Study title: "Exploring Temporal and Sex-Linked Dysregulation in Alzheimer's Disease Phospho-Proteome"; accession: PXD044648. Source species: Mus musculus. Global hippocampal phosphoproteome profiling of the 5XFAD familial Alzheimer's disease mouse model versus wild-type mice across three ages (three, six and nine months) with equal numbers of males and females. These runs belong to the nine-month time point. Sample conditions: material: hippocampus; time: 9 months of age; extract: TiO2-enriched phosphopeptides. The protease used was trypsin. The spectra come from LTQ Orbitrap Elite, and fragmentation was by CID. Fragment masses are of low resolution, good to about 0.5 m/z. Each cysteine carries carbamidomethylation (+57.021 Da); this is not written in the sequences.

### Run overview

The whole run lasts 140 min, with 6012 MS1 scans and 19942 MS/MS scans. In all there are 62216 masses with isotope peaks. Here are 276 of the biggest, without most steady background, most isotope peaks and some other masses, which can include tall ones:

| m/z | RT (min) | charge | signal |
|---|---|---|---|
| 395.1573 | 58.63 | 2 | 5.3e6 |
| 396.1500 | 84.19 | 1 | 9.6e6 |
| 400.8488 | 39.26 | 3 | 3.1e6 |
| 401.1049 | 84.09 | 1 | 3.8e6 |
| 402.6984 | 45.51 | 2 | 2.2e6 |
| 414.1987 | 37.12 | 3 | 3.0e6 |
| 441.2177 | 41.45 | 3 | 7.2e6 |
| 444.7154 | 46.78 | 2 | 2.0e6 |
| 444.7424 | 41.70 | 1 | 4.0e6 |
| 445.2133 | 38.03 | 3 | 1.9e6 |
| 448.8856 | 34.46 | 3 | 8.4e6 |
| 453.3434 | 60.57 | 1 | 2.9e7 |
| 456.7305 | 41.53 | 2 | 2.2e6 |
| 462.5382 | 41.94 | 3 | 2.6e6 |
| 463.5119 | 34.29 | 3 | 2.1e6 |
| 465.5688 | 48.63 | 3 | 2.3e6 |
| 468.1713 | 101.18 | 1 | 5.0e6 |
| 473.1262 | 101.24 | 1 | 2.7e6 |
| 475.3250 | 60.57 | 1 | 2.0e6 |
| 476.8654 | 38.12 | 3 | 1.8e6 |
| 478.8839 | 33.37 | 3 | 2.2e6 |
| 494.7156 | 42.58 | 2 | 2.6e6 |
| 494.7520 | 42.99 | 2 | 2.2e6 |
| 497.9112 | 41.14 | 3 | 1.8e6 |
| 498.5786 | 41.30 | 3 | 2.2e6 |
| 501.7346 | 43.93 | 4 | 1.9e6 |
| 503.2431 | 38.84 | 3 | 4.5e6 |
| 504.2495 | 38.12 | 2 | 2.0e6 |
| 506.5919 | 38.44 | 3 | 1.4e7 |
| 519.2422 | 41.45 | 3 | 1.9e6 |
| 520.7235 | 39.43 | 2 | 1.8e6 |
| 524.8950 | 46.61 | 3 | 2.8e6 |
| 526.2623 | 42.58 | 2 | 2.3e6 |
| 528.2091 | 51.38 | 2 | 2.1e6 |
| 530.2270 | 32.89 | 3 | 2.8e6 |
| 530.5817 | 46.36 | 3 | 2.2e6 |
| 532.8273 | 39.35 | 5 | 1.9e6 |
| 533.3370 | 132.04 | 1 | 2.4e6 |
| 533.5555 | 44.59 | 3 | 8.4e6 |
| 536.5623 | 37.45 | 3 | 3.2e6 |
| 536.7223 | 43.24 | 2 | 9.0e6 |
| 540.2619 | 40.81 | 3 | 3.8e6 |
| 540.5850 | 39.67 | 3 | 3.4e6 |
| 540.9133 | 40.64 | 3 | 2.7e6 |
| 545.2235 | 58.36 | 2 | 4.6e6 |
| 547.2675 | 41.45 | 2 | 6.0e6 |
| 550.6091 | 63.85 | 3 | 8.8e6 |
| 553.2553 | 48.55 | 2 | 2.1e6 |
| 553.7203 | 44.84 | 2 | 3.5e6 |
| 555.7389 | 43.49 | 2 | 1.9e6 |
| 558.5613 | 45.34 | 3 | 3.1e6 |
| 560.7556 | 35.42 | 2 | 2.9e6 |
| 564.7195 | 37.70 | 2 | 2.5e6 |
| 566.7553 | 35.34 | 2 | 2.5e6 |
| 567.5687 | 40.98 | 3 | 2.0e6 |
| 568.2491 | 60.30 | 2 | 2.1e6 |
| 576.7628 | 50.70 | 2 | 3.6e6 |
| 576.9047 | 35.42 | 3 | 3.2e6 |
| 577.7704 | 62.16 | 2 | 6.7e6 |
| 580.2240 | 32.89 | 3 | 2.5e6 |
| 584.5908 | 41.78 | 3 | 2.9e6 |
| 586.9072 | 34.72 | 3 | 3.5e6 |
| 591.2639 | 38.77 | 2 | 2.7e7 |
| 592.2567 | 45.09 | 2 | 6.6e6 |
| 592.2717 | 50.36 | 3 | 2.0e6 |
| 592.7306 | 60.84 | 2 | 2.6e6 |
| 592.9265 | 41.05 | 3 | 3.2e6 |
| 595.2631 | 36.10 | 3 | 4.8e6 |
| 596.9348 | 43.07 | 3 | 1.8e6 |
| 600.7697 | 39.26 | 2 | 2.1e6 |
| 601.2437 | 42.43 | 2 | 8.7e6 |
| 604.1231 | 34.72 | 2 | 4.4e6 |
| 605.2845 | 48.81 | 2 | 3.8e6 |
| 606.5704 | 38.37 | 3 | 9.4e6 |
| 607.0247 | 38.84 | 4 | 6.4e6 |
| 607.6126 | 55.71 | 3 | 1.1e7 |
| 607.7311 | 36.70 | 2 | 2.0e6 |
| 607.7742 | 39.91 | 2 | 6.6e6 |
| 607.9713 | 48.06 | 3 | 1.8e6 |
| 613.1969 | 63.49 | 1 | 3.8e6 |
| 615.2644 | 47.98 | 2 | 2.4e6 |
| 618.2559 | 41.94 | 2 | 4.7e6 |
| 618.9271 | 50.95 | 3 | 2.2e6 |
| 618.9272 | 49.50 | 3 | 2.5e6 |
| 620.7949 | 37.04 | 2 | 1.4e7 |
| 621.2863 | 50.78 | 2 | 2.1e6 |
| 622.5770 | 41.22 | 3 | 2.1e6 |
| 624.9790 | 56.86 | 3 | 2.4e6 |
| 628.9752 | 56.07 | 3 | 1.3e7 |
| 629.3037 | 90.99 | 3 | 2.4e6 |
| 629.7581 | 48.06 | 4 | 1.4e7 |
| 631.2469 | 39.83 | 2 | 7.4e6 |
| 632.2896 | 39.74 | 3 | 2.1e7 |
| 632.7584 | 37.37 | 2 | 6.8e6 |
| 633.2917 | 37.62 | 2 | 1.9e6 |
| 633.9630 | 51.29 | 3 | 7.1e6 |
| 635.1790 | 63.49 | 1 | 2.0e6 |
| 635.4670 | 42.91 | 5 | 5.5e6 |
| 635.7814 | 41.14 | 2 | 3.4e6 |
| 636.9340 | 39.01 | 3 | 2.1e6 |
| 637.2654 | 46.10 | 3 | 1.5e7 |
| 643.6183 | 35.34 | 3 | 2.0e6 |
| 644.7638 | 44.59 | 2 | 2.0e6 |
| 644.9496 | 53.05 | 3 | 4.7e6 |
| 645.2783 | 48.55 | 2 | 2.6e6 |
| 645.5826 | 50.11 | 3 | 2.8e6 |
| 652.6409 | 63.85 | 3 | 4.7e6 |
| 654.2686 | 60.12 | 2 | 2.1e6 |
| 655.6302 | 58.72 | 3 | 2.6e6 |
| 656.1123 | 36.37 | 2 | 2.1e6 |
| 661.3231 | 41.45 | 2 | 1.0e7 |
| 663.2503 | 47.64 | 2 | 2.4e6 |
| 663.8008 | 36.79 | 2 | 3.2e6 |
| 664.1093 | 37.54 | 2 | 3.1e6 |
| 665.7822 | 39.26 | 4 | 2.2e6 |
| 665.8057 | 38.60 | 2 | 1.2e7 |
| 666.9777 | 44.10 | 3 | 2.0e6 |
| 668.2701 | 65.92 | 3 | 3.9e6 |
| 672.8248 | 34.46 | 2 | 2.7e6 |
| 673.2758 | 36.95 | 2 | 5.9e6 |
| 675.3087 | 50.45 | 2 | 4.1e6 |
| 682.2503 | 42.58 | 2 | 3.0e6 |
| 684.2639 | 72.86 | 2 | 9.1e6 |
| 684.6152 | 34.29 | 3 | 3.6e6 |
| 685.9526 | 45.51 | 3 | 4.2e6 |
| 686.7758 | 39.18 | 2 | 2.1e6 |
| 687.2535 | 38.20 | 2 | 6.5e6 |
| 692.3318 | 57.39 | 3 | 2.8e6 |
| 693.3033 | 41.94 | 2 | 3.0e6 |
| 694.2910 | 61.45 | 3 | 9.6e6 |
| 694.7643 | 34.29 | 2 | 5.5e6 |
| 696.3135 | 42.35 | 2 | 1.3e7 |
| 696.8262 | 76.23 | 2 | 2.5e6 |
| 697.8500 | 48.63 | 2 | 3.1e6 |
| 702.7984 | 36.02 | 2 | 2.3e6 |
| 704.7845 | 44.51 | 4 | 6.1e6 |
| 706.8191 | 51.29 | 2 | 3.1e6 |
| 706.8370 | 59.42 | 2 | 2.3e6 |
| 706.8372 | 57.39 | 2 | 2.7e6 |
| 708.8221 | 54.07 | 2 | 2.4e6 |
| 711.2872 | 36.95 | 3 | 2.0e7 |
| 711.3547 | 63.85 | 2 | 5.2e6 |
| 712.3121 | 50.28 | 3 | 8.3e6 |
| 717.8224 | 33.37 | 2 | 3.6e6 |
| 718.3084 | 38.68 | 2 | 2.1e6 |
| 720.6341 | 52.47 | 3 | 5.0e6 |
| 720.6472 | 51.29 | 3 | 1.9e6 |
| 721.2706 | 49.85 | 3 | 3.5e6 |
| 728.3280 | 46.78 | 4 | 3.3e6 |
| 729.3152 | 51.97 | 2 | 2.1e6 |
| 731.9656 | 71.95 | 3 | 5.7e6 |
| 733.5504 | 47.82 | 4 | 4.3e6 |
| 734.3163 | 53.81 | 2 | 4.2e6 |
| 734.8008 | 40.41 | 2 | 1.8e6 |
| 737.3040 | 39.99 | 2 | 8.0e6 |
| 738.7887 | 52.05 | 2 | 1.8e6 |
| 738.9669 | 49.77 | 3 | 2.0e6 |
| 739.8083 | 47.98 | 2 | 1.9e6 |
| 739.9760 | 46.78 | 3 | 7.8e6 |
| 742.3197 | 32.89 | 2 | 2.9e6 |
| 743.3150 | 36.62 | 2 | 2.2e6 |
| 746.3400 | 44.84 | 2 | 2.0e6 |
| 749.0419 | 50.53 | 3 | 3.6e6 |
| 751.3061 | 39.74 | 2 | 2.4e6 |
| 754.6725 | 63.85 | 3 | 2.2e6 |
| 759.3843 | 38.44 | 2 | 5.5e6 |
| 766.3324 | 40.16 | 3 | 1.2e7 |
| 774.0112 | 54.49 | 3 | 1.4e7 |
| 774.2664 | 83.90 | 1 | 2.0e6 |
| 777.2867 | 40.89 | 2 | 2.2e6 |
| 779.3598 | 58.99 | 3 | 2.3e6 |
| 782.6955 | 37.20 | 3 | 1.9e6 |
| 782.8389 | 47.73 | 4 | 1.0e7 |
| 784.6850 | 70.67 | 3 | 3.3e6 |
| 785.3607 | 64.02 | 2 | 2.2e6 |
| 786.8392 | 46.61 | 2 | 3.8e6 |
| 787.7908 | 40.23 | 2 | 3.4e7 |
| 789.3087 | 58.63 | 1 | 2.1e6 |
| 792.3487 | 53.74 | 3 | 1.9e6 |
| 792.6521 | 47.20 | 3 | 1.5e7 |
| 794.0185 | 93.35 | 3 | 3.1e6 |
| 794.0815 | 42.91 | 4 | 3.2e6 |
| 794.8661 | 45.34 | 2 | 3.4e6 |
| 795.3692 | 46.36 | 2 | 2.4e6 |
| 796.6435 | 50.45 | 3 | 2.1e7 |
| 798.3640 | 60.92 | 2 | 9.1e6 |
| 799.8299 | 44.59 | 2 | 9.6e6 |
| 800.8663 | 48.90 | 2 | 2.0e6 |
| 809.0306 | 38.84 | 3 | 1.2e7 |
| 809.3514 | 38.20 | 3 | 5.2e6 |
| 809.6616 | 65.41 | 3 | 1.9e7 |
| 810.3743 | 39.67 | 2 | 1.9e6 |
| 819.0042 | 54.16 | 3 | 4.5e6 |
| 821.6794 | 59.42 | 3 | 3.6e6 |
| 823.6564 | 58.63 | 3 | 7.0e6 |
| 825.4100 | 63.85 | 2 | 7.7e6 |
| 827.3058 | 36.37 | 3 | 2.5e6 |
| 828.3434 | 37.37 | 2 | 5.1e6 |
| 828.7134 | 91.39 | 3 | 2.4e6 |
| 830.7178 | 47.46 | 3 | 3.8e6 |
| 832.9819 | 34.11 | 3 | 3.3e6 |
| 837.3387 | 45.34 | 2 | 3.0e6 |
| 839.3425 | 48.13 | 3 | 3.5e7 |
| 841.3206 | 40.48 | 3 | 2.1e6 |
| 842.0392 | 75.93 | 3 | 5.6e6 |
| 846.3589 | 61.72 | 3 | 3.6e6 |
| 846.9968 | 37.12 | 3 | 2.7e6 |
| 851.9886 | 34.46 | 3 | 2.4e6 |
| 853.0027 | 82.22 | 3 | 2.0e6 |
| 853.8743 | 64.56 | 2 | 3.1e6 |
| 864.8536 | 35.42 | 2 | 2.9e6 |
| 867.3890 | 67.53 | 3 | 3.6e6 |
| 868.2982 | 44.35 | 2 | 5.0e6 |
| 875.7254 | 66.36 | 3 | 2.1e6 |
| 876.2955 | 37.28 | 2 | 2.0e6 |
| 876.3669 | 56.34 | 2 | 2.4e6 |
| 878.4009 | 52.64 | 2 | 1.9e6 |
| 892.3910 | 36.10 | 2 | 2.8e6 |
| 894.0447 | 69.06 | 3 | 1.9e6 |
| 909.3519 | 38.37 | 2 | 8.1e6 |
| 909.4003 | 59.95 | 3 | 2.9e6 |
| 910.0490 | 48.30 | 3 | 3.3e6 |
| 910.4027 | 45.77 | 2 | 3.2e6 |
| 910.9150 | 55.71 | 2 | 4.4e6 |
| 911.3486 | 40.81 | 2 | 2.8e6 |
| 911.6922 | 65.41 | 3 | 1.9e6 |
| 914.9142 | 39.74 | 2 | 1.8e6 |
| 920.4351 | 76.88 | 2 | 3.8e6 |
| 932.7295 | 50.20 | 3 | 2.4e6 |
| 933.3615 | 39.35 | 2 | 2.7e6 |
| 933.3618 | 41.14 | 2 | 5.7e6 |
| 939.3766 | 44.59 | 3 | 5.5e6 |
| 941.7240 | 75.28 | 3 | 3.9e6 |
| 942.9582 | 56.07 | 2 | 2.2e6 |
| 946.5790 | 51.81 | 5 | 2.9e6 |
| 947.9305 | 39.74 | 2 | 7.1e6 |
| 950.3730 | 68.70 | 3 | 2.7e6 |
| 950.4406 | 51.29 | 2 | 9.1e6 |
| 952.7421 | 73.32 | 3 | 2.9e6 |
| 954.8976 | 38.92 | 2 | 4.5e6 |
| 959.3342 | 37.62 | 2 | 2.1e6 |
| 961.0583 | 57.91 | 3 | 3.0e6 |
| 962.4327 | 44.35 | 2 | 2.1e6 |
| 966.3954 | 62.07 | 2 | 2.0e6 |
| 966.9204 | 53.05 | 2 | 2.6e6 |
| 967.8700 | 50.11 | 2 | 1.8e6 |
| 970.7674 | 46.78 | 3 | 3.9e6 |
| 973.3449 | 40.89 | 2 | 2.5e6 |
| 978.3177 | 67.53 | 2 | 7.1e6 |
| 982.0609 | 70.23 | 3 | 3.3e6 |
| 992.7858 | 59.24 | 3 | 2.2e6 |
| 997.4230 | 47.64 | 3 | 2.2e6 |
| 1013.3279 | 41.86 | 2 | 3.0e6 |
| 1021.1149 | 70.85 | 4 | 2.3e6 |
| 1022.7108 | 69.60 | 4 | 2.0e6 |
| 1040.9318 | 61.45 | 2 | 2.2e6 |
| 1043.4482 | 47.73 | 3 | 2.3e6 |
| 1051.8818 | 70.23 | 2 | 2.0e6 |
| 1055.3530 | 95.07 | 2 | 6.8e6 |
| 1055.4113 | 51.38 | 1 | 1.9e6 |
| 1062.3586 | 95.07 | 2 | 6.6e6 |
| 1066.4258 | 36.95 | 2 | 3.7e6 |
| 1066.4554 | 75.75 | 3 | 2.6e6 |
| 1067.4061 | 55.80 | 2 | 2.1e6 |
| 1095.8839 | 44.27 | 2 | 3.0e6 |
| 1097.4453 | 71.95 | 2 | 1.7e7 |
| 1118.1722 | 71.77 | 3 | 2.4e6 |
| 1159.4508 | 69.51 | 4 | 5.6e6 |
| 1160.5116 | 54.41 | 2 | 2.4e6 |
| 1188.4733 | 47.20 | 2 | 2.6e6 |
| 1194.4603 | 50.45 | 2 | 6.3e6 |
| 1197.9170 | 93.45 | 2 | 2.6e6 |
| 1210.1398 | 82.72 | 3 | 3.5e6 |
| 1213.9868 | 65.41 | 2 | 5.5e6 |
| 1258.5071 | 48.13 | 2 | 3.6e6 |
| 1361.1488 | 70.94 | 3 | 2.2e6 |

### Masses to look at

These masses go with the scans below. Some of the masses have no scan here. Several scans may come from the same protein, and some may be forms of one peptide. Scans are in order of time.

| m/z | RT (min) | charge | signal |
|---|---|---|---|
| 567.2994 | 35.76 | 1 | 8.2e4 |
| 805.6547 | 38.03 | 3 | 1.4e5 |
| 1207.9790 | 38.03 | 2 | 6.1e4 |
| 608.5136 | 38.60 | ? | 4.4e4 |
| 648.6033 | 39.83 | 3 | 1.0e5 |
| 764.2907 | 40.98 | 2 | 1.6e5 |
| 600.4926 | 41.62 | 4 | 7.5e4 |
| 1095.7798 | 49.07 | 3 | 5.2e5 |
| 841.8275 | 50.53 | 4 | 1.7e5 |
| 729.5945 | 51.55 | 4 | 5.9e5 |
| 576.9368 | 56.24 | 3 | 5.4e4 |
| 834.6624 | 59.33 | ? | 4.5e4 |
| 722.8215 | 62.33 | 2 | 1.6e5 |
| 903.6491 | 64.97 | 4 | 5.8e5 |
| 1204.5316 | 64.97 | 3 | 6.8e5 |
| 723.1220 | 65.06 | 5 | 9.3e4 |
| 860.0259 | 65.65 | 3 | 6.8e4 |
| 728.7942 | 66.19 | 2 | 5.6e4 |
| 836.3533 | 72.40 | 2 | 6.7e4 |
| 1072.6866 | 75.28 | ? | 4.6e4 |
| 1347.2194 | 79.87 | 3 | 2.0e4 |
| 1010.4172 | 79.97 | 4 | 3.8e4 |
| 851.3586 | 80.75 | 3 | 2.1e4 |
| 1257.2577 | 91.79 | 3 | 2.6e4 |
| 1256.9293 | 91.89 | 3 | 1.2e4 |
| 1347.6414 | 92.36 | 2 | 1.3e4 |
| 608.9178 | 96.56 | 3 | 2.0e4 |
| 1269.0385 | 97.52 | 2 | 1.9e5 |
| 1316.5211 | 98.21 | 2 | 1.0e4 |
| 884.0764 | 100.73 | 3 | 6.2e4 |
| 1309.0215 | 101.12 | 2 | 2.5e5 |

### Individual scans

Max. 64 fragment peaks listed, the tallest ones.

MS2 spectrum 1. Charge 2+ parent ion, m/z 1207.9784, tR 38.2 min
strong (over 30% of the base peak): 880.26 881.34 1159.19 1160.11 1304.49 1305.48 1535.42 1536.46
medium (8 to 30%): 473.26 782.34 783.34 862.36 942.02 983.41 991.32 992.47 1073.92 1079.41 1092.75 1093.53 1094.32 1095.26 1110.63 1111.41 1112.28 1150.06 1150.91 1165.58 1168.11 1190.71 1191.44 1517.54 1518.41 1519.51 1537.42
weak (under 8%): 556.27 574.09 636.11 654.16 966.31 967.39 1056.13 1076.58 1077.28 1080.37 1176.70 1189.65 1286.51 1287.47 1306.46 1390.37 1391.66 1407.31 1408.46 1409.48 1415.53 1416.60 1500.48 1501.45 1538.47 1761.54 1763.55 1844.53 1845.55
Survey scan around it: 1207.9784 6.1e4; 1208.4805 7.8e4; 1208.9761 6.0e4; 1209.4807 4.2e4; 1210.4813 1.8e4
Interpretation: SEM(+15.99)CENSEQPQAQPET(+79.97)PTQK, probability 0.85
Protein: Reticulon-3 (Rtn3, Q9ES97)
What each peak is:
y4: 473.26
y5: 654.16
y7: 880.26
y9: 1079.41
y11: 1304.49
b8: 983.41
b12: 1407.31
b13: 1535.42
b15: 1761.54
y5-H3PO4: 556.27
y7-H3PO4: 782.34
y7-H2O: 862.36
y8-NH3: 991.32
y11-H2O: 1286.51
y12-NH3: 1415.53
b8-NH3: 966.31
b10-NH3: 1191.44
b12-NH3: 1390.37
b13-H2O: 1517.54
b13-NH3: 1518.41
b16-H3PO4: 1844.53
precursor-H3PO4^2: 1159.19
y7 iso1: 881.34
b8-NH3 iso1: 967.39
y8-NH3 iso1: 992.47
y9 iso1: 1080.37
y11 iso1: 1305.48
b12 iso1: 1408.46
y12-NH3 iso1: 1416.60
b13-NH3 iso1: 1519.51
b13 iso1: 1536.46
b16-H3PO4 iso1: 1845.55

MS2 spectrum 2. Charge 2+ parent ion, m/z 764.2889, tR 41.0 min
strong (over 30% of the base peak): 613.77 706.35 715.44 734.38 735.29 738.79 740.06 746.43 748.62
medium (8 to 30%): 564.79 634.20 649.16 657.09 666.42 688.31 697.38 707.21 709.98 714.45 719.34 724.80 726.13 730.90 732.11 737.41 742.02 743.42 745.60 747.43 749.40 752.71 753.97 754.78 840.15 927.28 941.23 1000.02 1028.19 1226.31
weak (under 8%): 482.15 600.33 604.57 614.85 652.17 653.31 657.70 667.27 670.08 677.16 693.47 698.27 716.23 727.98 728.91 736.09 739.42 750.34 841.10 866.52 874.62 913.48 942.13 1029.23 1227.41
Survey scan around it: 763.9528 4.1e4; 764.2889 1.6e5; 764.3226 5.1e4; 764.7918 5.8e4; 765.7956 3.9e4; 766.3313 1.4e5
Interpretation: ETAPTSTYS(+79.97)S(+79.97)PAR, probability 0.50; alternatively ETAPTS(+79.97)TYSS(+79.97)PAR, probability 0.15; alternatively ETAPTSTY(+79.97)SS(+79.97)PAR, probability 0.15
Localization is not certain.
Protein: Heat shock 70 kDa protein 12A (Hspa12a, Q8K0U4), if the peptide is right
What each peak is (best match):
y5: 677.16
y6: 840.15
y7: 941.23
y8: 1028.19
y10: 1226.31
y10^2: 613.77
y11^2: 649.16
b7: 688.31
y11-H3PO4^2: 600.33
b5-H2O: 482.15
precursor-H3PO4^2: 715.44
y6 iso1: 841.10
y7 iso1: 942.13
y8 iso1: 1029.23
y10 iso1: 1227.41

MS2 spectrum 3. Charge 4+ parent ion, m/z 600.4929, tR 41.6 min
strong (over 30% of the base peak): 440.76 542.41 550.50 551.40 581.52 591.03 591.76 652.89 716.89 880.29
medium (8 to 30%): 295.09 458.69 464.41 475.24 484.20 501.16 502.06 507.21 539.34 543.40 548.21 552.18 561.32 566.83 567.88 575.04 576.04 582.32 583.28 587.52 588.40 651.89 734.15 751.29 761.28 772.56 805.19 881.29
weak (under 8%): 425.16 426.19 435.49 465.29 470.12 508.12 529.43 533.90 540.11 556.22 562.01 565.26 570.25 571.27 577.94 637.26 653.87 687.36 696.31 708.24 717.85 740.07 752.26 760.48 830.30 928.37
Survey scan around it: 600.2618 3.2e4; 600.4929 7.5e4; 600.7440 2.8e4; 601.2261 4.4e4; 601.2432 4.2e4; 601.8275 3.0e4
Interpretation: SEMCENSEQPQAQPET(+79.97)PTQK, probability 0.70; alternatively SEMCENSEQPQAQPETPT(+79.97)QK, probability 0.15
Localization is not certain.
Protein: Reticulon-3 (Rtn3, Q9ES97)
What each peak is (best match):
y7: 880.29
y7^2: 440.76
y11^2: 652.89
y12^2: 716.89
b6: 751.29
b12^2: 696.31
b13^2: 760.48
y5-H3PO4: 556.22
b6-NH3: 734.15
b11-H2O^2: 651.89
b6 iso1: 752.26
y7 iso1: 881.29

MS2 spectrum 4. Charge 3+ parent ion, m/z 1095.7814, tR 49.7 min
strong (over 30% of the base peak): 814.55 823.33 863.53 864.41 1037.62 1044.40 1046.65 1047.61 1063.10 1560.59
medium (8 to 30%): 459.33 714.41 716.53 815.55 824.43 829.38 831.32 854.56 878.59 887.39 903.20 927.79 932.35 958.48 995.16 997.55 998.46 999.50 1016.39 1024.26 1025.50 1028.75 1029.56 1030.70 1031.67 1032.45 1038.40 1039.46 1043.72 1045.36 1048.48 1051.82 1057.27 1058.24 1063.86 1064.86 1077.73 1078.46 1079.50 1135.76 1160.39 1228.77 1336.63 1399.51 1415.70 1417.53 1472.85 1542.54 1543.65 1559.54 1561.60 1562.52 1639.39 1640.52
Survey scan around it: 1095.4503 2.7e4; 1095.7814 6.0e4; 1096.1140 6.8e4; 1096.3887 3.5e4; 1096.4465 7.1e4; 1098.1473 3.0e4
Interpretation: ELVGDTGSQEGDNEQPSGS(+79.97)ETEEDPSASPQK isolated at M+1, probability 0.25; alternatively ELVGDTGSQEGDN(+0.98)EQPSGSET(+79.97)EEDPSASPQK, probability 0.20; alternatively ELVGDTGSQEGDNEQPS(+79.97)GSETEEDPSASPQK isolated at M+1, probability 0.20; alternatively ELVGDTGSQEGDNEQPSGSET(+79.97)EEDPSASPQK isolated at M+1, probability 0.15
Protein: Small integral membrane protein 13 (Smim13, E9Q942)
What each peak is (best match):
y4: 459.33
y7: 714.41
y8: 829.38
y9: 958.48
y16^2: 863.53
y17^2: 927.79
b9: 887.39
b10: 1016.39
b15: 1559.54
b23^2: 1228.77
y17-H3PO4^2: 878.59
b10-H2O: 998.46
b30-H2O^2: 1560.59
y16-H3PO4^2 or y15^2: 814.55
precursor-H3PO4^3: 1063.10

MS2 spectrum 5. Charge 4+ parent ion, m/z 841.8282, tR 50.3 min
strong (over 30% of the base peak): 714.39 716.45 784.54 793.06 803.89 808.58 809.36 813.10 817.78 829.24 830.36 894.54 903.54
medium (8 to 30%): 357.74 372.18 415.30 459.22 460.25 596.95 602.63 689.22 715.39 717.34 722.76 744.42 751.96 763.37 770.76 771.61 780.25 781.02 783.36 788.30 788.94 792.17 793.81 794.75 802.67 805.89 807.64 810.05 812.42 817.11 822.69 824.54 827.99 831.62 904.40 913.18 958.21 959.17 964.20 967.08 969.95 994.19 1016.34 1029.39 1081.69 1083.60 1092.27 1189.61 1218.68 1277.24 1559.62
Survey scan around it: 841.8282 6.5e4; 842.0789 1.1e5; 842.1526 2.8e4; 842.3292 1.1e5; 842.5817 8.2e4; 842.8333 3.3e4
Interpretation: ELVGDTGSQEGDNEQPS(+79.97)GS(+79.97)ETEEDPSASPQK, probability 0.45; alternatively ELVGDTGSQEGDNEQPS(+79.97)GSET(+79.97)EEDPSASPQK, probability 0.25; alternatively ELVGDTGSQEGDNEQPSGS(+79.97)ET(+79.97)EEDPSASPQK, probability 0.15
Localization is not certain.
Protein: Small integral membrane protein 13 (Smim13, E9Q942)
What each peak is (best match):
y3: 372.18
y4: 459.22
y7: 714.39
y7^2: 357.74
y8: 829.24
y8^2: 415.30
y16^2: 903.54
b10: 1016.34
b14^2: 716.45
b15: 1559.62
b15^2: 780.25
y8-NH3: 812.42
y15-H3PO4^2: 805.89
y16-H2O^2: 894.54
b24-H3PO4^2: 1277.24
precursor-H3PO4^4: 817.78
y4 iso1: 460.25
y7 iso1: 715.39

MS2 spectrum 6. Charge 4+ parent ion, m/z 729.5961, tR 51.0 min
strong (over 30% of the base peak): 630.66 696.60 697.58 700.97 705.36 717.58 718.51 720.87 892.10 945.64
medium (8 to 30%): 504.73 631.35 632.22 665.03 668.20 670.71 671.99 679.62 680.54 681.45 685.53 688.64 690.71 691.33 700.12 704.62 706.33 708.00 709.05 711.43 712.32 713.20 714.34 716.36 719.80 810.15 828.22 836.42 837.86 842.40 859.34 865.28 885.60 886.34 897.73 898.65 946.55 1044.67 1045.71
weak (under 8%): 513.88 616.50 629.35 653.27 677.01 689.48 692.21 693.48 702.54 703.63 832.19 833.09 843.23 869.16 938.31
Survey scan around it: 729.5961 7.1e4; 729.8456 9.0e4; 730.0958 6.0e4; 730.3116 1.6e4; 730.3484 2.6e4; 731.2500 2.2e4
Interpretation: SHS(+79.97)PTHTPTPETKPPTEDELHQQIK, probability 0.60; alternatively S(+79.97)HSPTHTPTPETKPPTEDELHQQIK, probability 0.20; alternatively SHSPTHT(+79.97)PTPETKPPTEDELHQQIK, probability 0.10
Localization is not certain.
Protein: Regulator of G-protein signaling 7 (Rgs7, O54829)
What each peak is (best match):
y5: 653.27
y16^2: 945.64
y18^2: 1044.67
b7: 828.22
b6-H3PO4: 629.35
b19^3 or y12^2: 717.58
precursor-H3PO4^4: 705.36

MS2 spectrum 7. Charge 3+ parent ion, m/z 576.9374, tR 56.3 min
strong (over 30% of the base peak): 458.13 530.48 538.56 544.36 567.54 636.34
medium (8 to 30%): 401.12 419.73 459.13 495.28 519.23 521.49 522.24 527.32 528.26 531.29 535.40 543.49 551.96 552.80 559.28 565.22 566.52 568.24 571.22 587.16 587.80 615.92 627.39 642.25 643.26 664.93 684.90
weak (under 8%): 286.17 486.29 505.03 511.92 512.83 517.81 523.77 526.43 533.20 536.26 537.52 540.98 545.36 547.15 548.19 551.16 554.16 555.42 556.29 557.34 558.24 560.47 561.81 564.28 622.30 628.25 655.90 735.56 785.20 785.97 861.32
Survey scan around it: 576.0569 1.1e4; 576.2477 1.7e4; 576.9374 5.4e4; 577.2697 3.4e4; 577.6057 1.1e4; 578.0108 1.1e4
Interpretation: QEHLTDS(+79.97)PVALGPER, probability 0.95
Protein: DENN domain-containing protein 5B (Dennd5b, A2RSQ0)
What each peak is:
y3: 401.12
y4: 458.13
y5: 571.22
y6: 642.25
y8^2: 419.73
b11^2: 636.34
b12^2: 664.93
y10-H3PO4^2: 511.92
b10-H3PO4^2: 530.48
b11-H3PO4^2: 587.16
b11-H2O^2: 627.39
b12-H3PO4^2: 615.92
precursor-H3PO4^3: 544.36
y4 iso1: 459.13
y6 iso1: 643.26

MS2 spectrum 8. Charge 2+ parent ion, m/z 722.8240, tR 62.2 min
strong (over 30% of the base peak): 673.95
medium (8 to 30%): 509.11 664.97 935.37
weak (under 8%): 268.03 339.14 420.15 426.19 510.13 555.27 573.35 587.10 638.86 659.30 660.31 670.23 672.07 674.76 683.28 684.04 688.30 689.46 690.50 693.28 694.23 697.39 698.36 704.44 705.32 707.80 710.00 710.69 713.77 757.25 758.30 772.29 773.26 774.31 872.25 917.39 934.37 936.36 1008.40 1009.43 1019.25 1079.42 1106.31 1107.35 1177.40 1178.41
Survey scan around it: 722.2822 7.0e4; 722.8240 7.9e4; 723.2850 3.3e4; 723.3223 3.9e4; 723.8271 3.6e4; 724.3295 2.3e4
Interpretation: no confident match

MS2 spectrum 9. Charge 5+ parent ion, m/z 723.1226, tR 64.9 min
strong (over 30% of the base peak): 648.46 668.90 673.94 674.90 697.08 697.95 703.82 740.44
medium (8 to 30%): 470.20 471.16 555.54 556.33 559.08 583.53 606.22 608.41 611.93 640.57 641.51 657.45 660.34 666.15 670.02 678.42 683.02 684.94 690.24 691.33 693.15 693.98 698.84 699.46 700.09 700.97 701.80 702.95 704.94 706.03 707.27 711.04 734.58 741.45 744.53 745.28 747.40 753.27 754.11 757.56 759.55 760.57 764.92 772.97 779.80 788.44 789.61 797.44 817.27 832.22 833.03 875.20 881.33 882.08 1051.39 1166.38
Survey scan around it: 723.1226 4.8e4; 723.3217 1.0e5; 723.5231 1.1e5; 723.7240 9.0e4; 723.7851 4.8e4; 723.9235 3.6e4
Interpretation: (+42.01)-AESSAATQSPSVSSSSSGAEPSALGGGGGS(+79.97)PGACPALGAK, probability 0.90
Protein: Reticulon-3 (Rtn3, Q9ES97)
What each peak is:
y6: 556.33
y15^2: 668.90
b7: 660.34
b8: 788.44
y16-H3PO4^2: 648.46
y18-H3PO4^2: 740.44
b5-H2O: 470.20
precursor-H3PO4^5: 703.82
b8 iso1: 789.61

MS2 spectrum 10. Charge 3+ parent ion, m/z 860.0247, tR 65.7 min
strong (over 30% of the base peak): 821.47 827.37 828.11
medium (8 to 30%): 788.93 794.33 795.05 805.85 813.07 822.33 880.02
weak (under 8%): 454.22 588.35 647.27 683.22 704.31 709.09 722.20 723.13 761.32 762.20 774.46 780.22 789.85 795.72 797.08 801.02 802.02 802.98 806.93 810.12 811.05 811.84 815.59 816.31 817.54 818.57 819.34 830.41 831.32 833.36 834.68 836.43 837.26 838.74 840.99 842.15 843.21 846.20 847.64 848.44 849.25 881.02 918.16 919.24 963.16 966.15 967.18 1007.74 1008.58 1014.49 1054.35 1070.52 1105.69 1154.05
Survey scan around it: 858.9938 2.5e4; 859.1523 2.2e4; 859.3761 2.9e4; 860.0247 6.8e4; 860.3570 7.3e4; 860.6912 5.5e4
Interpretation: RDS(+79.97)LTS(+79.97)PEDELGAEVGDEAGDKK, probability 0.80; alternatively RDSLT(+79.97)S(+79.97)PEDELGAEVGDEAGDKK, probability 0.10; alternatively RDS(+79.97)LT(+79.97)SPEDELGAEVGDEAGDKK, probability 0.05
Localization is not certain.
Protein: Protein FAM171A2 (Fam171a2, A2A699)
What each peak is (best match):
y6: 647.27
y17^2: 880.02
b4-H3PO4: 454.22
precursor-H3PO4^3: 827.37

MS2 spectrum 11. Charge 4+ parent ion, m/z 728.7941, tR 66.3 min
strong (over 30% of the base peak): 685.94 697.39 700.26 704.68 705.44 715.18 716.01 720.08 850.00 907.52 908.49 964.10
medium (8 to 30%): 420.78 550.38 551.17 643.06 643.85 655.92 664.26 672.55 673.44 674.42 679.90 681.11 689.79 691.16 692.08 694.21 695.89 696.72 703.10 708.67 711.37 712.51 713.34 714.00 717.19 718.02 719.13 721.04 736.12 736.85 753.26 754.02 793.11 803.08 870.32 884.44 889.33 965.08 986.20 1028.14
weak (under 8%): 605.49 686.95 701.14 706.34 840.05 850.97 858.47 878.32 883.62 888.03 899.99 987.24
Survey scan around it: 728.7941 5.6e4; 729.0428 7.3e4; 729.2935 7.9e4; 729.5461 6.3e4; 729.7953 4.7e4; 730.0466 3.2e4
Interpretation: MNCS(+79.97)PTSQIDNIGEEEMDASTTHHK, probability 0.75; alternatively MNCSPTS(+79.97)QIDNIGEEEMDASTTHHK, probability 0.10
Localization is not certain.
Protein: RAC-gamma serine/threonine-protein kinase (Akt3, Q9WUA6)
What each peak is (best match):
y14^2: 793.11
y15^2: 850.00
y16^2: 907.52
y17^2: 964.10
y18^2: 1028.14
y18^3: 685.94
b7: 858.47
b8: 986.20
y8-H2O: 878.32
b6-H2O: 753.26
b12-H3PO4^2: 672.55
precursor-H3PO4^4: 704.68
b8 iso1: 987.24

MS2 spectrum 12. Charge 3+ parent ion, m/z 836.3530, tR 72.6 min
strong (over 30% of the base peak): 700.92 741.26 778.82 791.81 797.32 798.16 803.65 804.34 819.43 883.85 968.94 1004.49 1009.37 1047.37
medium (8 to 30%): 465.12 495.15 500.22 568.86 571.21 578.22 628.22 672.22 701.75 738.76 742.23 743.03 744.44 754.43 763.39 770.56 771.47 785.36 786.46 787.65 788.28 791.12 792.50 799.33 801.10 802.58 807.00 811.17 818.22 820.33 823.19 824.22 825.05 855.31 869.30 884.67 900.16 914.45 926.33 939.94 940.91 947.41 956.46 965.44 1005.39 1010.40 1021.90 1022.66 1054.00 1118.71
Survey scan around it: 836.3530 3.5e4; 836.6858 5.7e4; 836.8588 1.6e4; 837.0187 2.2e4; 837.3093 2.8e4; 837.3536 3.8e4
Interpretation: (+42.01)-AASEVAGLGAGT(+79.97)PS(+79.97)PSESSALCASK, probability 0.70; alternatively (+42.01)-AASEVAGLGAGT(+79.97)PSPSESS(+79.97)ALCASK, probability 0.10; alternatively (+42.01)-AASEVAGLGAGT(+79.97)PSPS(+79.97)ESSALCASK, probability 0.05
Localization is not certain.
Protein: RING finger protein 214 (Rnf214, Q8BFU3)
What each peak is (best match):
y4: 465.12
y5: 578.22
y8: 823.19
y13^2: 700.92
y14^2: 791.12
y16^2: 855.31
y17^2: 883.85
y19^2: 968.94
y20^2: 1004.49
y21^2: 1054.00
y22^2: 1118.71
b5: 500.22
b6: 571.21
b7: 628.22
b8: 741.26
b9: 798.16
b10: 869.30
b11: 926.33
b20^2: 965.44
b21^2: 1021.90
b12-H3PO4: 1009.37
precursor-H3PO4^3: 803.65
b9 iso1: 799.33
b12-H3PO4 iso1: 1010.40

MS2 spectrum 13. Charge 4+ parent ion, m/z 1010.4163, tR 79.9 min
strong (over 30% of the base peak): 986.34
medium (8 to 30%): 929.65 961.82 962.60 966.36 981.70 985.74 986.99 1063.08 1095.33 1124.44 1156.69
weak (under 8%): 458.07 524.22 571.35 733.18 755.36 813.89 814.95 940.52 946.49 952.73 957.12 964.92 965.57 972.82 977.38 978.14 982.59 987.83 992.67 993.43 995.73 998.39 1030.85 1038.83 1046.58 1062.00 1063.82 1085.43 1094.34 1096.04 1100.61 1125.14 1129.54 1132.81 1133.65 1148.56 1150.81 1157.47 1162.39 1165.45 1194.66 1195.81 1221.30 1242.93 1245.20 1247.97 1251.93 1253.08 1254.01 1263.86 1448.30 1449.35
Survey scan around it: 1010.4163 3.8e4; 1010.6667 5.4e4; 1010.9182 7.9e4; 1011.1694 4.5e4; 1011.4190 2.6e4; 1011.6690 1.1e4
Interpretation: SPLCLALPGHPGALEGRPEEDEDTEDS(+79.97)EES(+79.97)DEELR, probability 0.55; alternatively SPLCLALPGHPGALEGRPEEDEDT(+79.97)EDSEES(+79.97)DEELR, probability 0.25; alternatively SPLCLALPGHPGALEGRPEEDEDT(+79.97)EDS(+79.97)EESDEELR, probability 0.05
Localization is not certain.
Protein: Serine/threonine-protein kinase LMTK1 (Aatk, Q80YE4)
What each peak is (best match):
y24^3: 966.36
b4: 458.07
b5: 571.35
b7: 755.36
b10: 1046.58
b26^3: 929.65
y30-H3PO4^3: 1124.44
y27^3 or y28-H3PO4^3: 1063.08
y18^2 or y30^3: 1156.69
precursor-H3PO4^4: 986.34

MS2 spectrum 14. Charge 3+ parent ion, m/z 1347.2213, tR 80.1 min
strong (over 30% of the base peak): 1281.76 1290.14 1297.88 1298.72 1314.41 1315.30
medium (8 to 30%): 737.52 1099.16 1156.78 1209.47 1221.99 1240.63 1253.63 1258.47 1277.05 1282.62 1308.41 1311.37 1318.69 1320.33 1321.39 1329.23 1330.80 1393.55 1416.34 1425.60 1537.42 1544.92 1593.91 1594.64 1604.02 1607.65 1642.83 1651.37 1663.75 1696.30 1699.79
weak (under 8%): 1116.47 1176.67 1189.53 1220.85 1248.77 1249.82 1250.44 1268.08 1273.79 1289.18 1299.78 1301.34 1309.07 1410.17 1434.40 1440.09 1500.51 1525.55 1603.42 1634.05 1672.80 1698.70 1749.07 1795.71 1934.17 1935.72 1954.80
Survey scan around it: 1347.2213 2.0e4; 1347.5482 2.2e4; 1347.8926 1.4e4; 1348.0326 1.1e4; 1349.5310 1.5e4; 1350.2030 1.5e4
Interpretation: SPLCLALPGHPGALEGRPEEDEDTEDS(+79.97)EES(+79.97)DEELR isolated at M+1, probability 0.35; alternatively SPLCLALPGHPGALEGRPEEDEDT(+79.97)EDSEES(+79.97)DEELR isolated at M+1, probability 0.05; alternatively S(+79.97)PLCLALPGHPGALEGRPEEDEDTEDSEES(+79.97)DEELR isolated at M+1, probability 0.05
Localization is not certain.
Protein: Serine/threonine-protein kinase LMTK1 (Aatk, Q80YE4), if the peptide is right
What each peak is (best match):
y28^2: 1642.83
b21^2: 1099.16
b26^2: 1393.55
y12-H3PO4: 1500.51
b7-H2O: 737.52
y18^2 or y30^3: 1156.78
b13-H2O or y9: 1253.63
y28-H3PO4^2 or y27^2: 1593.91
precursor-H3PO4^3: 1314.41

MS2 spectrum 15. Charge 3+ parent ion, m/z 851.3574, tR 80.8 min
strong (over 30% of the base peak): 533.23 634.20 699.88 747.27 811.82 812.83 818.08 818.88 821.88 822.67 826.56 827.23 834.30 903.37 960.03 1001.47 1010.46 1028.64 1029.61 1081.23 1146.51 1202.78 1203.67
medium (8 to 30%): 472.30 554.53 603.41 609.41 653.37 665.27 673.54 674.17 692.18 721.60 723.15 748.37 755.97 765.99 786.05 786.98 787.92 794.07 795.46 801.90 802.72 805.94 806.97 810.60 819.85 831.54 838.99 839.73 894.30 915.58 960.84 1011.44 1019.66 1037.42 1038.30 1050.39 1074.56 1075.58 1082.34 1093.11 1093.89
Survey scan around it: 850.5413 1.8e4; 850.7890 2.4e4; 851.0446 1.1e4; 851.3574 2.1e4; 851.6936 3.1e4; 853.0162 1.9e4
Interpretation: YVEDTDGSS(+79.97)PEDLM(+15.99)AVLTGAEEK, probability 0.70; alternatively YVEDTDGS(+79.97)SPEDLM(+15.99)AVLTGAEEK, probability 0.20
Localization is not certain.
Protein: Reticulon-3 (Rtn3, Q9ES97)
What each peak is (best match):
y5: 533.23
y6: 634.20
y7: 747.27
y17^2: 915.58
y20^2: 1081.23
b6: 723.15
b16^2: 903.37
b17^2: 960.03
b18^2: 1010.46
b20^2: 1074.56
b18-H2O^2: 1001.47
precursor-H3PO4^3: 818.88
y7 iso1: 748.37

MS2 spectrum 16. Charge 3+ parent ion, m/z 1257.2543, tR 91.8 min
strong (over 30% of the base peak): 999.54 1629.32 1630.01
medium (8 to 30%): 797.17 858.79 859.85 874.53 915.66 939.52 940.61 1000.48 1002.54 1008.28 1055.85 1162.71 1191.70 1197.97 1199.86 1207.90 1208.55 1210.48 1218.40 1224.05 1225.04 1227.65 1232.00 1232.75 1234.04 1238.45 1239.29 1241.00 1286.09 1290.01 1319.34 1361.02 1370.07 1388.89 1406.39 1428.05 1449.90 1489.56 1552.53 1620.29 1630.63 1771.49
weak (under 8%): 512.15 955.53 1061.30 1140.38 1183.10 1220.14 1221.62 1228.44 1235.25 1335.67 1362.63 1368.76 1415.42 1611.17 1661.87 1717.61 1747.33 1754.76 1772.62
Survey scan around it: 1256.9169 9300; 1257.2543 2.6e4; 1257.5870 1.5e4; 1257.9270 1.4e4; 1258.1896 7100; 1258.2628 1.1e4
Interpretation: EATPLPPPENSSS(+79.97)PSSLPALGPLWTTNEEGGEAVEK isolated at M+1, probability 0.35; alternatively EATPLPPPENS(+79.97)SSPSSLPALGPLWTTNEEGGEAVEK isolated at M+1, probability 0.25; alternatively EATPLPPPENSS(+79.97)SPSSLPALGPLWTTNEEGGEAVEK isolated at M+1, probability 0.20; alternatively EATPLPPPENSSSPS(+79.97)SLPALGPLWTTNEEGGEAVEK isolated at M+1, probability 0.05
Localization is not certain.
Protein: GRB10-interacting GYF protein 1 (Gigyf1, Q99MR1)
What each peak is (best match):
y10: 1061.30
y11: 1162.71
y13: 1449.90
y17^2: 915.66
y19^2: 999.54
y23^2: 1191.70
y31^2: 1629.32
b5: 512.15
b34^2: 1747.33
y27-H3PO4^2: 1370.07
y31-H2O^2: 1620.29
b17-NH3: 1754.76
a16: 1630.63
b21^2 or y20^2: 1055.85
y35-H3PO4^2 or b17: 1771.49

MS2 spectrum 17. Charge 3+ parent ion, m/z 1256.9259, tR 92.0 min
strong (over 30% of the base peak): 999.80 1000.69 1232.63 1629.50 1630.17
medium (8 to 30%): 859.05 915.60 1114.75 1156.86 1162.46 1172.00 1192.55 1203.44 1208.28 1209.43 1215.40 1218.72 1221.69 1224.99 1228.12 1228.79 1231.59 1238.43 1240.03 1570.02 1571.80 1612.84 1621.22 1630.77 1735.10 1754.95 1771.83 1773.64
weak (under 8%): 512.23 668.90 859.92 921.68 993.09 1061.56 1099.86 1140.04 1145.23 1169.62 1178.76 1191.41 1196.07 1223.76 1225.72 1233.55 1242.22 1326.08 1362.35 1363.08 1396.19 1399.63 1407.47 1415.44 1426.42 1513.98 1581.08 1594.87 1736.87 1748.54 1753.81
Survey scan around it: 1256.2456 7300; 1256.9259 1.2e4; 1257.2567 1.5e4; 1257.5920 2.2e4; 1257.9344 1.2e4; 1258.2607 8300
Interpretation: EATPLPPPENSSS(+79.97)PSSLPALGPLWTTNEEGGEAVEK, probability 0.40; alternatively EATPLPPPENSSSPS(+79.97)SLPALGPLWTTNEEGGEAVEK, probability 0.30; alternatively EATPLPPPENSSSPSS(+79.97)LPALGPLWTTNEEGGEAVEK, probability 0.10; alternatively EATPLPPPENSS(+79.97)SPSSLPALGPLWTTNEEGGEAVEK, probability 0.05
Localization is not certain.
Protein: GRB10-interacting GYF protein 1 (Gigyf1, Q99MR1)
What each peak is (best match):
y10: 1061.56
y11: 1162.46
y16^2: 859.05
y17^2: 915.60
y19^2: 999.80
y21^2: 1099.86
y26^2: 1362.35
y30^2: 1581.08
y31^2: 1629.50
b5: 512.23
b17: 1771.83
b12-NH3: 1203.44
b17-H2O: 1753.81
b19-H3PO4^2: 921.68
a12: 1192.55
a16: 1630.77
b15 or y30-H2O^2: 1571.80

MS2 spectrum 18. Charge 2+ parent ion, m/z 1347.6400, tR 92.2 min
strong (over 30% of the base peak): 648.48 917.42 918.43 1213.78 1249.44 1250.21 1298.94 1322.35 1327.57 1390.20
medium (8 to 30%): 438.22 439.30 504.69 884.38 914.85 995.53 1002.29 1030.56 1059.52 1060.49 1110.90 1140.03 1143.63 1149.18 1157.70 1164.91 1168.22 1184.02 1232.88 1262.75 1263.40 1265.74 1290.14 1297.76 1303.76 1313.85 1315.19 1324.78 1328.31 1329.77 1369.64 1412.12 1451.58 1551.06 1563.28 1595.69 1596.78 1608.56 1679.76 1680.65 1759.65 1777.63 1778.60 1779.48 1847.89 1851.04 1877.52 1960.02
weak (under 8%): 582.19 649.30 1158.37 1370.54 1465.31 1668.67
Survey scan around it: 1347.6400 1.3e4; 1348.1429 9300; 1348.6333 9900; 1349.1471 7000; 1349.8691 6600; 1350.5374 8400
Interpretation: GIPLPTGDT(+79.97)S(+79.97)PEPELLPGDPLPPPK, probability 0.45; alternatively GIPLPT(+79.97)GDTS(+79.97)PEPELLPGDPLPPPK, probability 0.45; alternatively GIPLPT(+79.97)GDT(+79.97)SPEPELLPGDPLPPPK, probability 0.10
Localization is not certain.
Protein: Eukaryotic translation initiation factor 3 subunit G (Eif3g, Q9Z1D1)
What each peak is (best match):
y4: 438.22
y6: 648.48
y9: 917.42
y10: 1030.56
y11: 1143.63
y13: 1369.64
y15: 1595.69
y21^2: 1157.70
y23^2: 1262.75
b16: 1777.63
b16-H3PO4: 1679.76
b16-H2O: 1759.65
y23-H3PO4^2 or y22^2: 1213.78
precursor-H3PO4^2: 1298.94
y6 iso1: 649.30
y9 iso1: 918.43
y13 iso1: 1370.54
y15 iso1: 1596.78
b16-H3PO4 iso1: 1680.65
b16 iso1: 1778.60

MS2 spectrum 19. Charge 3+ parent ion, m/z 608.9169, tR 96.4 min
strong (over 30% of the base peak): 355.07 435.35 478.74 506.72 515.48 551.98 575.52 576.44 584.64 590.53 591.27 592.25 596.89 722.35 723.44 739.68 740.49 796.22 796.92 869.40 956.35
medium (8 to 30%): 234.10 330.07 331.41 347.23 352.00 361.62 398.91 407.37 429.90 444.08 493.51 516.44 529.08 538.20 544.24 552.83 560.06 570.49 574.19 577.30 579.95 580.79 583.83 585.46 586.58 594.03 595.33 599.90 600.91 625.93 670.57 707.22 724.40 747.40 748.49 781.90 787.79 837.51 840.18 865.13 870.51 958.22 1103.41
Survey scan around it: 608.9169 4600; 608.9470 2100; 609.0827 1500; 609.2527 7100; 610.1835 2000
Interpretation: APS(+79.97)SDEECFFDLLSK, probability 0.50; alternatively APSS(+79.97)DEECFFDLLSK, probability 0.45
Localization is not certain.
Protein: G-protein-signaling modulator 1 (Gpsm1, Q6IR34)
What each peak is (best match):
y2: 234.10
y3: 347.23
y6: 722.35
y7: 869.40
y7^2: 435.35
y8^2: 515.48
y9^2: 579.95
b5: 538.20
b7: 796.22
b7^2: 398.91
b8: 956.35
b8^2: 478.74
b9: 1103.41
b9^2: 551.98
b10^2: 625.93
b12^2: 739.68
b8-H3PO4^2: 429.90
b13-H3PO4^2: 747.40
y6 iso1: 723.44

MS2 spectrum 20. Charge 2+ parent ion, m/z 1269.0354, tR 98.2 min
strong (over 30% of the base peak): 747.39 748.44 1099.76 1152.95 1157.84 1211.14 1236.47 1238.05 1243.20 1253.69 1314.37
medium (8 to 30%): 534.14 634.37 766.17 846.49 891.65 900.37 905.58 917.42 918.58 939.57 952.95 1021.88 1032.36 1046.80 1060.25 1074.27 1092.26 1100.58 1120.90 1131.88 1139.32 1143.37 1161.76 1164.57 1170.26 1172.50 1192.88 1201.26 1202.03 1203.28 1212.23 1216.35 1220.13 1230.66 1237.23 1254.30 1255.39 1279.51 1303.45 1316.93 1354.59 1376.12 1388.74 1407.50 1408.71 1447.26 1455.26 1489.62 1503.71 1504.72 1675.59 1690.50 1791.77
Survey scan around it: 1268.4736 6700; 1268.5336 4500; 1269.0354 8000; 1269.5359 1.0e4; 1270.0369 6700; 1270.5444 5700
Interpretation: YVEDTDGSS(+79.97)PEDLMAVLTGAEEK isolated at M+1, probability 0.55; alternatively YVEDTDGS(+79.97)SPEDLMAVLTGAEEK isolated at M+1, probability 0.15
Localization is not certain.
Protein: Reticulon-3 (Rtn3, Q9ES97), if the peptide is right
What each peak is (best match):
y6: 634.37
y7: 747.39
y8: 846.49
y9: 917.42
y11: 1161.76
b15: 1690.50
y9-NH3: 900.37
y13-NH3: 1388.74

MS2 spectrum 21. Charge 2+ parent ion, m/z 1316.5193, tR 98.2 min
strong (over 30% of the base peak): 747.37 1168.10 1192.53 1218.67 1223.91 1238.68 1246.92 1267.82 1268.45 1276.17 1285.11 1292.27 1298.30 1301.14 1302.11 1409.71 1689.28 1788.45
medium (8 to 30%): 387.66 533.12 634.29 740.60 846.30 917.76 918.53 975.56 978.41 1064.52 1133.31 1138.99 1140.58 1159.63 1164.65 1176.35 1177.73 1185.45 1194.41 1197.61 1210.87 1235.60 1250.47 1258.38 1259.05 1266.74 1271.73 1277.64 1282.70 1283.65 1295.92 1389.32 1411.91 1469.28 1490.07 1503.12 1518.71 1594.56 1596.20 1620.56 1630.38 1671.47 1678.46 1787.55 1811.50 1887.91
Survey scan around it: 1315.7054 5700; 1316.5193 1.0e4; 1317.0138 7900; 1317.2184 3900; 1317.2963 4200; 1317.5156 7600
Interpretation: YVEDTDGS(+79.97)S(+79.97)PEDLM(+15.99)AVLTGAEEK, probability 0.70; alternatively YVEDT(+79.97)DGSS(+79.97)PEDLM(+15.99)AVLTGAEEK, probability 0.20; alternatively YVEDT(+79.97)DGS(+79.97)SPEDLM(+15.99)AVLTGAEEK, probability 0.05
Localization is not certain.
Protein: Reticulon-3 (Rtn3, Q9ES97)
What each peak is (best match):
y5: 533.12
y6: 634.29
y7: 747.37
y8: 846.30
y10: 1064.52
y11: 1177.73
y14: 1518.71
y21^2: 1185.45
y11-H2O: 1159.63
b16-H3PO4: 1787.55
precursor-H3PO4^2: 1267.82

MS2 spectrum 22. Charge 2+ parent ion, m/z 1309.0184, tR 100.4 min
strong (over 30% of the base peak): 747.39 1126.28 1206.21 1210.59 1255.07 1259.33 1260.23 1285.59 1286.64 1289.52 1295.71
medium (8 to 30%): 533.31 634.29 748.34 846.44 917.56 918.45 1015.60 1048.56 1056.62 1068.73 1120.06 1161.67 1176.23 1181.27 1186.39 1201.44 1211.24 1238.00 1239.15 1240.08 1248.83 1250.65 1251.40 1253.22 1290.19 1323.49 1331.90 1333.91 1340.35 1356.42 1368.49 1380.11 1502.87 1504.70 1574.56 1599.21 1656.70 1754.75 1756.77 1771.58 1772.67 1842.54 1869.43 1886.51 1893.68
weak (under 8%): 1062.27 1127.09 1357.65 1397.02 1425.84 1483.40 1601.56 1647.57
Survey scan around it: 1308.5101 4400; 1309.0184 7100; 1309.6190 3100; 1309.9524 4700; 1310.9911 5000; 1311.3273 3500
Interpretation: YVEDTDGS(+79.97)S(+79.97)PEDLMAVLTGAEEK isolated at M+1, probability 0.75; alternatively YVEDT(+79.97)DGSS(+79.97)PEDLMAVLTGAEEK isolated at M+1, probability 0.20
Localization is not certain.
Protein: Reticulon-3 (Rtn3, Q9ES97)
What each peak is (best match):
y5: 533.31
y6: 634.29
y7: 747.39
y8: 846.44
y9: 917.56
y10: 1048.56
y11: 1161.67
y14: 1502.87
y17: 1893.68
b10: 1211.24
b11: 1340.35
b14-H3PO4: 1601.56
precursor-H3PO4^2: 1259.33
y7 iso1: 748.34
y9 iso1: 918.45

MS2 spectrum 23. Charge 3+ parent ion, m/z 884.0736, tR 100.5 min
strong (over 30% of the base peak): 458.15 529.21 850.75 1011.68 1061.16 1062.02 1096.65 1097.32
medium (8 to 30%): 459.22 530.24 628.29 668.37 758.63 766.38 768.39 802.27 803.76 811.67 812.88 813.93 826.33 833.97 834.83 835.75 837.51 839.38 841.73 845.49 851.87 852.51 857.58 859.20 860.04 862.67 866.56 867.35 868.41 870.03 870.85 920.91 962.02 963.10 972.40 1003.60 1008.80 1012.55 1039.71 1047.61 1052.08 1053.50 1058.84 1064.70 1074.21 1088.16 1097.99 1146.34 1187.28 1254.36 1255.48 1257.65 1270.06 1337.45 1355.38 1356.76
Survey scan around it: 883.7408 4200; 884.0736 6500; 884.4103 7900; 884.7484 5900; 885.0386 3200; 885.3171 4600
Interpretation: TGLCS(+79.97)PEDNSLTPLLDEVVAPEGR isolated at M+1, probability 0.45; alternatively TGLCSPEDNS(+79.97)LTPLLDEVVAPEGR isolated at M+1, probability 0.05; alternatively T(+79.97)GLCSPEDNSLTPLLDEVVAPEGR isolated at M+1, probability 0.05
Localization is not certain.
Protein: Protein FAM171A2 (Fam171a2, A2A699), if the peptide is right
What each peak is (best match):
y4: 458.15
y5: 529.21
y6: 628.29
b11: 1254.36
b12: 1355.38
b17^2: 962.02
b18^2: 1011.68
b19^2: 1061.16
b20^2: 1096.65
b19-H2O^2: 1052.08
b20-H3PO4^2: 1047.61
precursor-H3PO4^3: 850.75
y4 iso1: 459.22
y5 iso1: 530.24
b11 iso1: 1255.48

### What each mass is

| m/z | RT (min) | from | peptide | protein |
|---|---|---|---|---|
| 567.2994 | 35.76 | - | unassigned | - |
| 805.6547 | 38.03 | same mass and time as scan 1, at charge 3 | SEM(+15.99)CENSEQPQAQPET(+79.97)PTQK | Rtn3 |
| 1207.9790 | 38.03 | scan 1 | SEM(+15.99)CENSEQPQAQPET(+79.97)PTQK | Rtn3 |
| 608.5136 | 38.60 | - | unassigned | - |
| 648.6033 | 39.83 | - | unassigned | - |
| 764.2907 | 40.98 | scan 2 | ETAPTSTYS(+79.97)S(+79.97)PAR (uncertain) | Hspa12a, if the peptide is right |
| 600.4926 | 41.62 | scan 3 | SEMCENSEQPQAQPET(+79.97)PTQK (site uncertain) | Rtn3 |
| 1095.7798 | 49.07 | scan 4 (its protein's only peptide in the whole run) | ELVGDTGSQEGDNEQPSGS(+79.97)ETEEDPSASPQK isolated at M+1 (modification uncertain) | Smim13 (rests on one peptide) |
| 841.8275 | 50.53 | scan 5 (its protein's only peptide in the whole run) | ELVGDTGSQEGDNEQPS(+79.97)GS(+79.97)ETEEDPSASPQK (site uncertain) | Smim13 (rests on one peptide) |
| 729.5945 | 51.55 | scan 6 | SHS(+79.97)PTHTPTPETKPPTEDELHQQIK (site uncertain) | Rgs7 |
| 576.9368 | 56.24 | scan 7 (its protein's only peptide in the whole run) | QEHLTDS(+79.97)PVALGPER | Dennd5b (rests on one peptide) |
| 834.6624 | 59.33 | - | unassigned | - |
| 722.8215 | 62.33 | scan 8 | unassigned | - |
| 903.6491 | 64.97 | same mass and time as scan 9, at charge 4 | (+42.01)-AESSAATQSPSVSSSSSGAEPSALGGGGGS(+79.97)PGACPALGAK | Rtn3 |
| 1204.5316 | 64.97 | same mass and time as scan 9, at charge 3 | (+42.01)-AESSAATQSPSVSSSSSGAEPSALGGGGGS(+79.97)PGACPALGAK | Rtn3 |
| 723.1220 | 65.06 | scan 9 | (+42.01)-AESSAATQSPSVSSSSSGAEPSALGGGGGS(+79.97)PGACPALGAK | Rtn3 |
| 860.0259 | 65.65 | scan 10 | RDS(+79.97)LTS(+79.97)PEDELGAEVGDEAGDKK (site uncertain) | Fam171a2 |
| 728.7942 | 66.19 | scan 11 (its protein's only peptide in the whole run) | MNCS(+79.97)PTSQIDNIGEEEMDASTTHHK (site uncertain) | Akt3 (rests on one peptide) |
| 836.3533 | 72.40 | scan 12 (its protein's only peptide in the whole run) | (+42.01)-AASEVAGLGAGT(+79.97)PS(+79.97)PSESSALCASK (site uncertain) | Rnf214 (rests on one peptide) |
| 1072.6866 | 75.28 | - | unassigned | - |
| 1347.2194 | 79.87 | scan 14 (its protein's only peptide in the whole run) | SPLCLALPGHPGALEGRPEEDEDTEDS(+79.97)EES(+79.97)DEELR isolated at M+1 (only a guess) | Aatk, if the peptide is right (rests on one peptide) |
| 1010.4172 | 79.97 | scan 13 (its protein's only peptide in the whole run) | SPLCLALPGHPGALEGRPEEDEDTEDS(+79.97)EES(+79.97)DEELR (site uncertain) | Aatk (rests on one peptide) |
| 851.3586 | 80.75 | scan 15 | YVEDTDGSS(+79.97)PEDLM(+15.99)AVLTGAEEK (site uncertain) | Rtn3 |
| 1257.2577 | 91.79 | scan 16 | EATPLPPPENSSS(+79.97)PSSLPALGPLWTTNEEGGEAVEK isolated at M+1 (site uncertain) | Gigyf1 |
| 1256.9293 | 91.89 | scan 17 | EATPLPPPENSSS(+79.97)PSSLPALGPLWTTNEEGGEAVEK (site uncertain) | Gigyf1 |
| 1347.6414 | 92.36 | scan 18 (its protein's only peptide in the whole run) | GIPLPTGDT(+79.97)S(+79.97)PEPELLPGDPLPPPK (site uncertain) | Eif3g (rests on one peptide) |
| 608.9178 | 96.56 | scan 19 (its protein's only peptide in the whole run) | APS(+79.97)SDEECFFDLLSK (site uncertain) | Gpsm1 (rests on one peptide) |
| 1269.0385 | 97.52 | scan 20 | YVEDTDGSS(+79.97)PEDLMAVLTGAEEK isolated at M+1 (uncertain) | Rtn3, if the peptide is right |
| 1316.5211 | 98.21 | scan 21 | YVEDTDGS(+79.97)S(+79.97)PEDLM(+15.99)AVLTGAEEK (site uncertain) | Rtn3 |
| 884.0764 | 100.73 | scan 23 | TGLCS(+79.97)PEDNSLTPLLDEVVAPEGR isolated at M+1 (only a guess) | Fam171a2, if the peptide is right |
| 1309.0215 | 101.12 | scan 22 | YVEDTDGS(+79.97)S(+79.97)PEDLMAVLTGAEEK isolated at M+1 (site uncertain) | Rtn3 |

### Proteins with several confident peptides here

- Scans 1, 3, 9, 15, 21 and 22: 3 peptides of Reticulon-3 (Rtn3, Q9ES97). These scans cover residues 2-41, 509-528 and 589-611 of its 964 residues. Scan 20 may belong here too.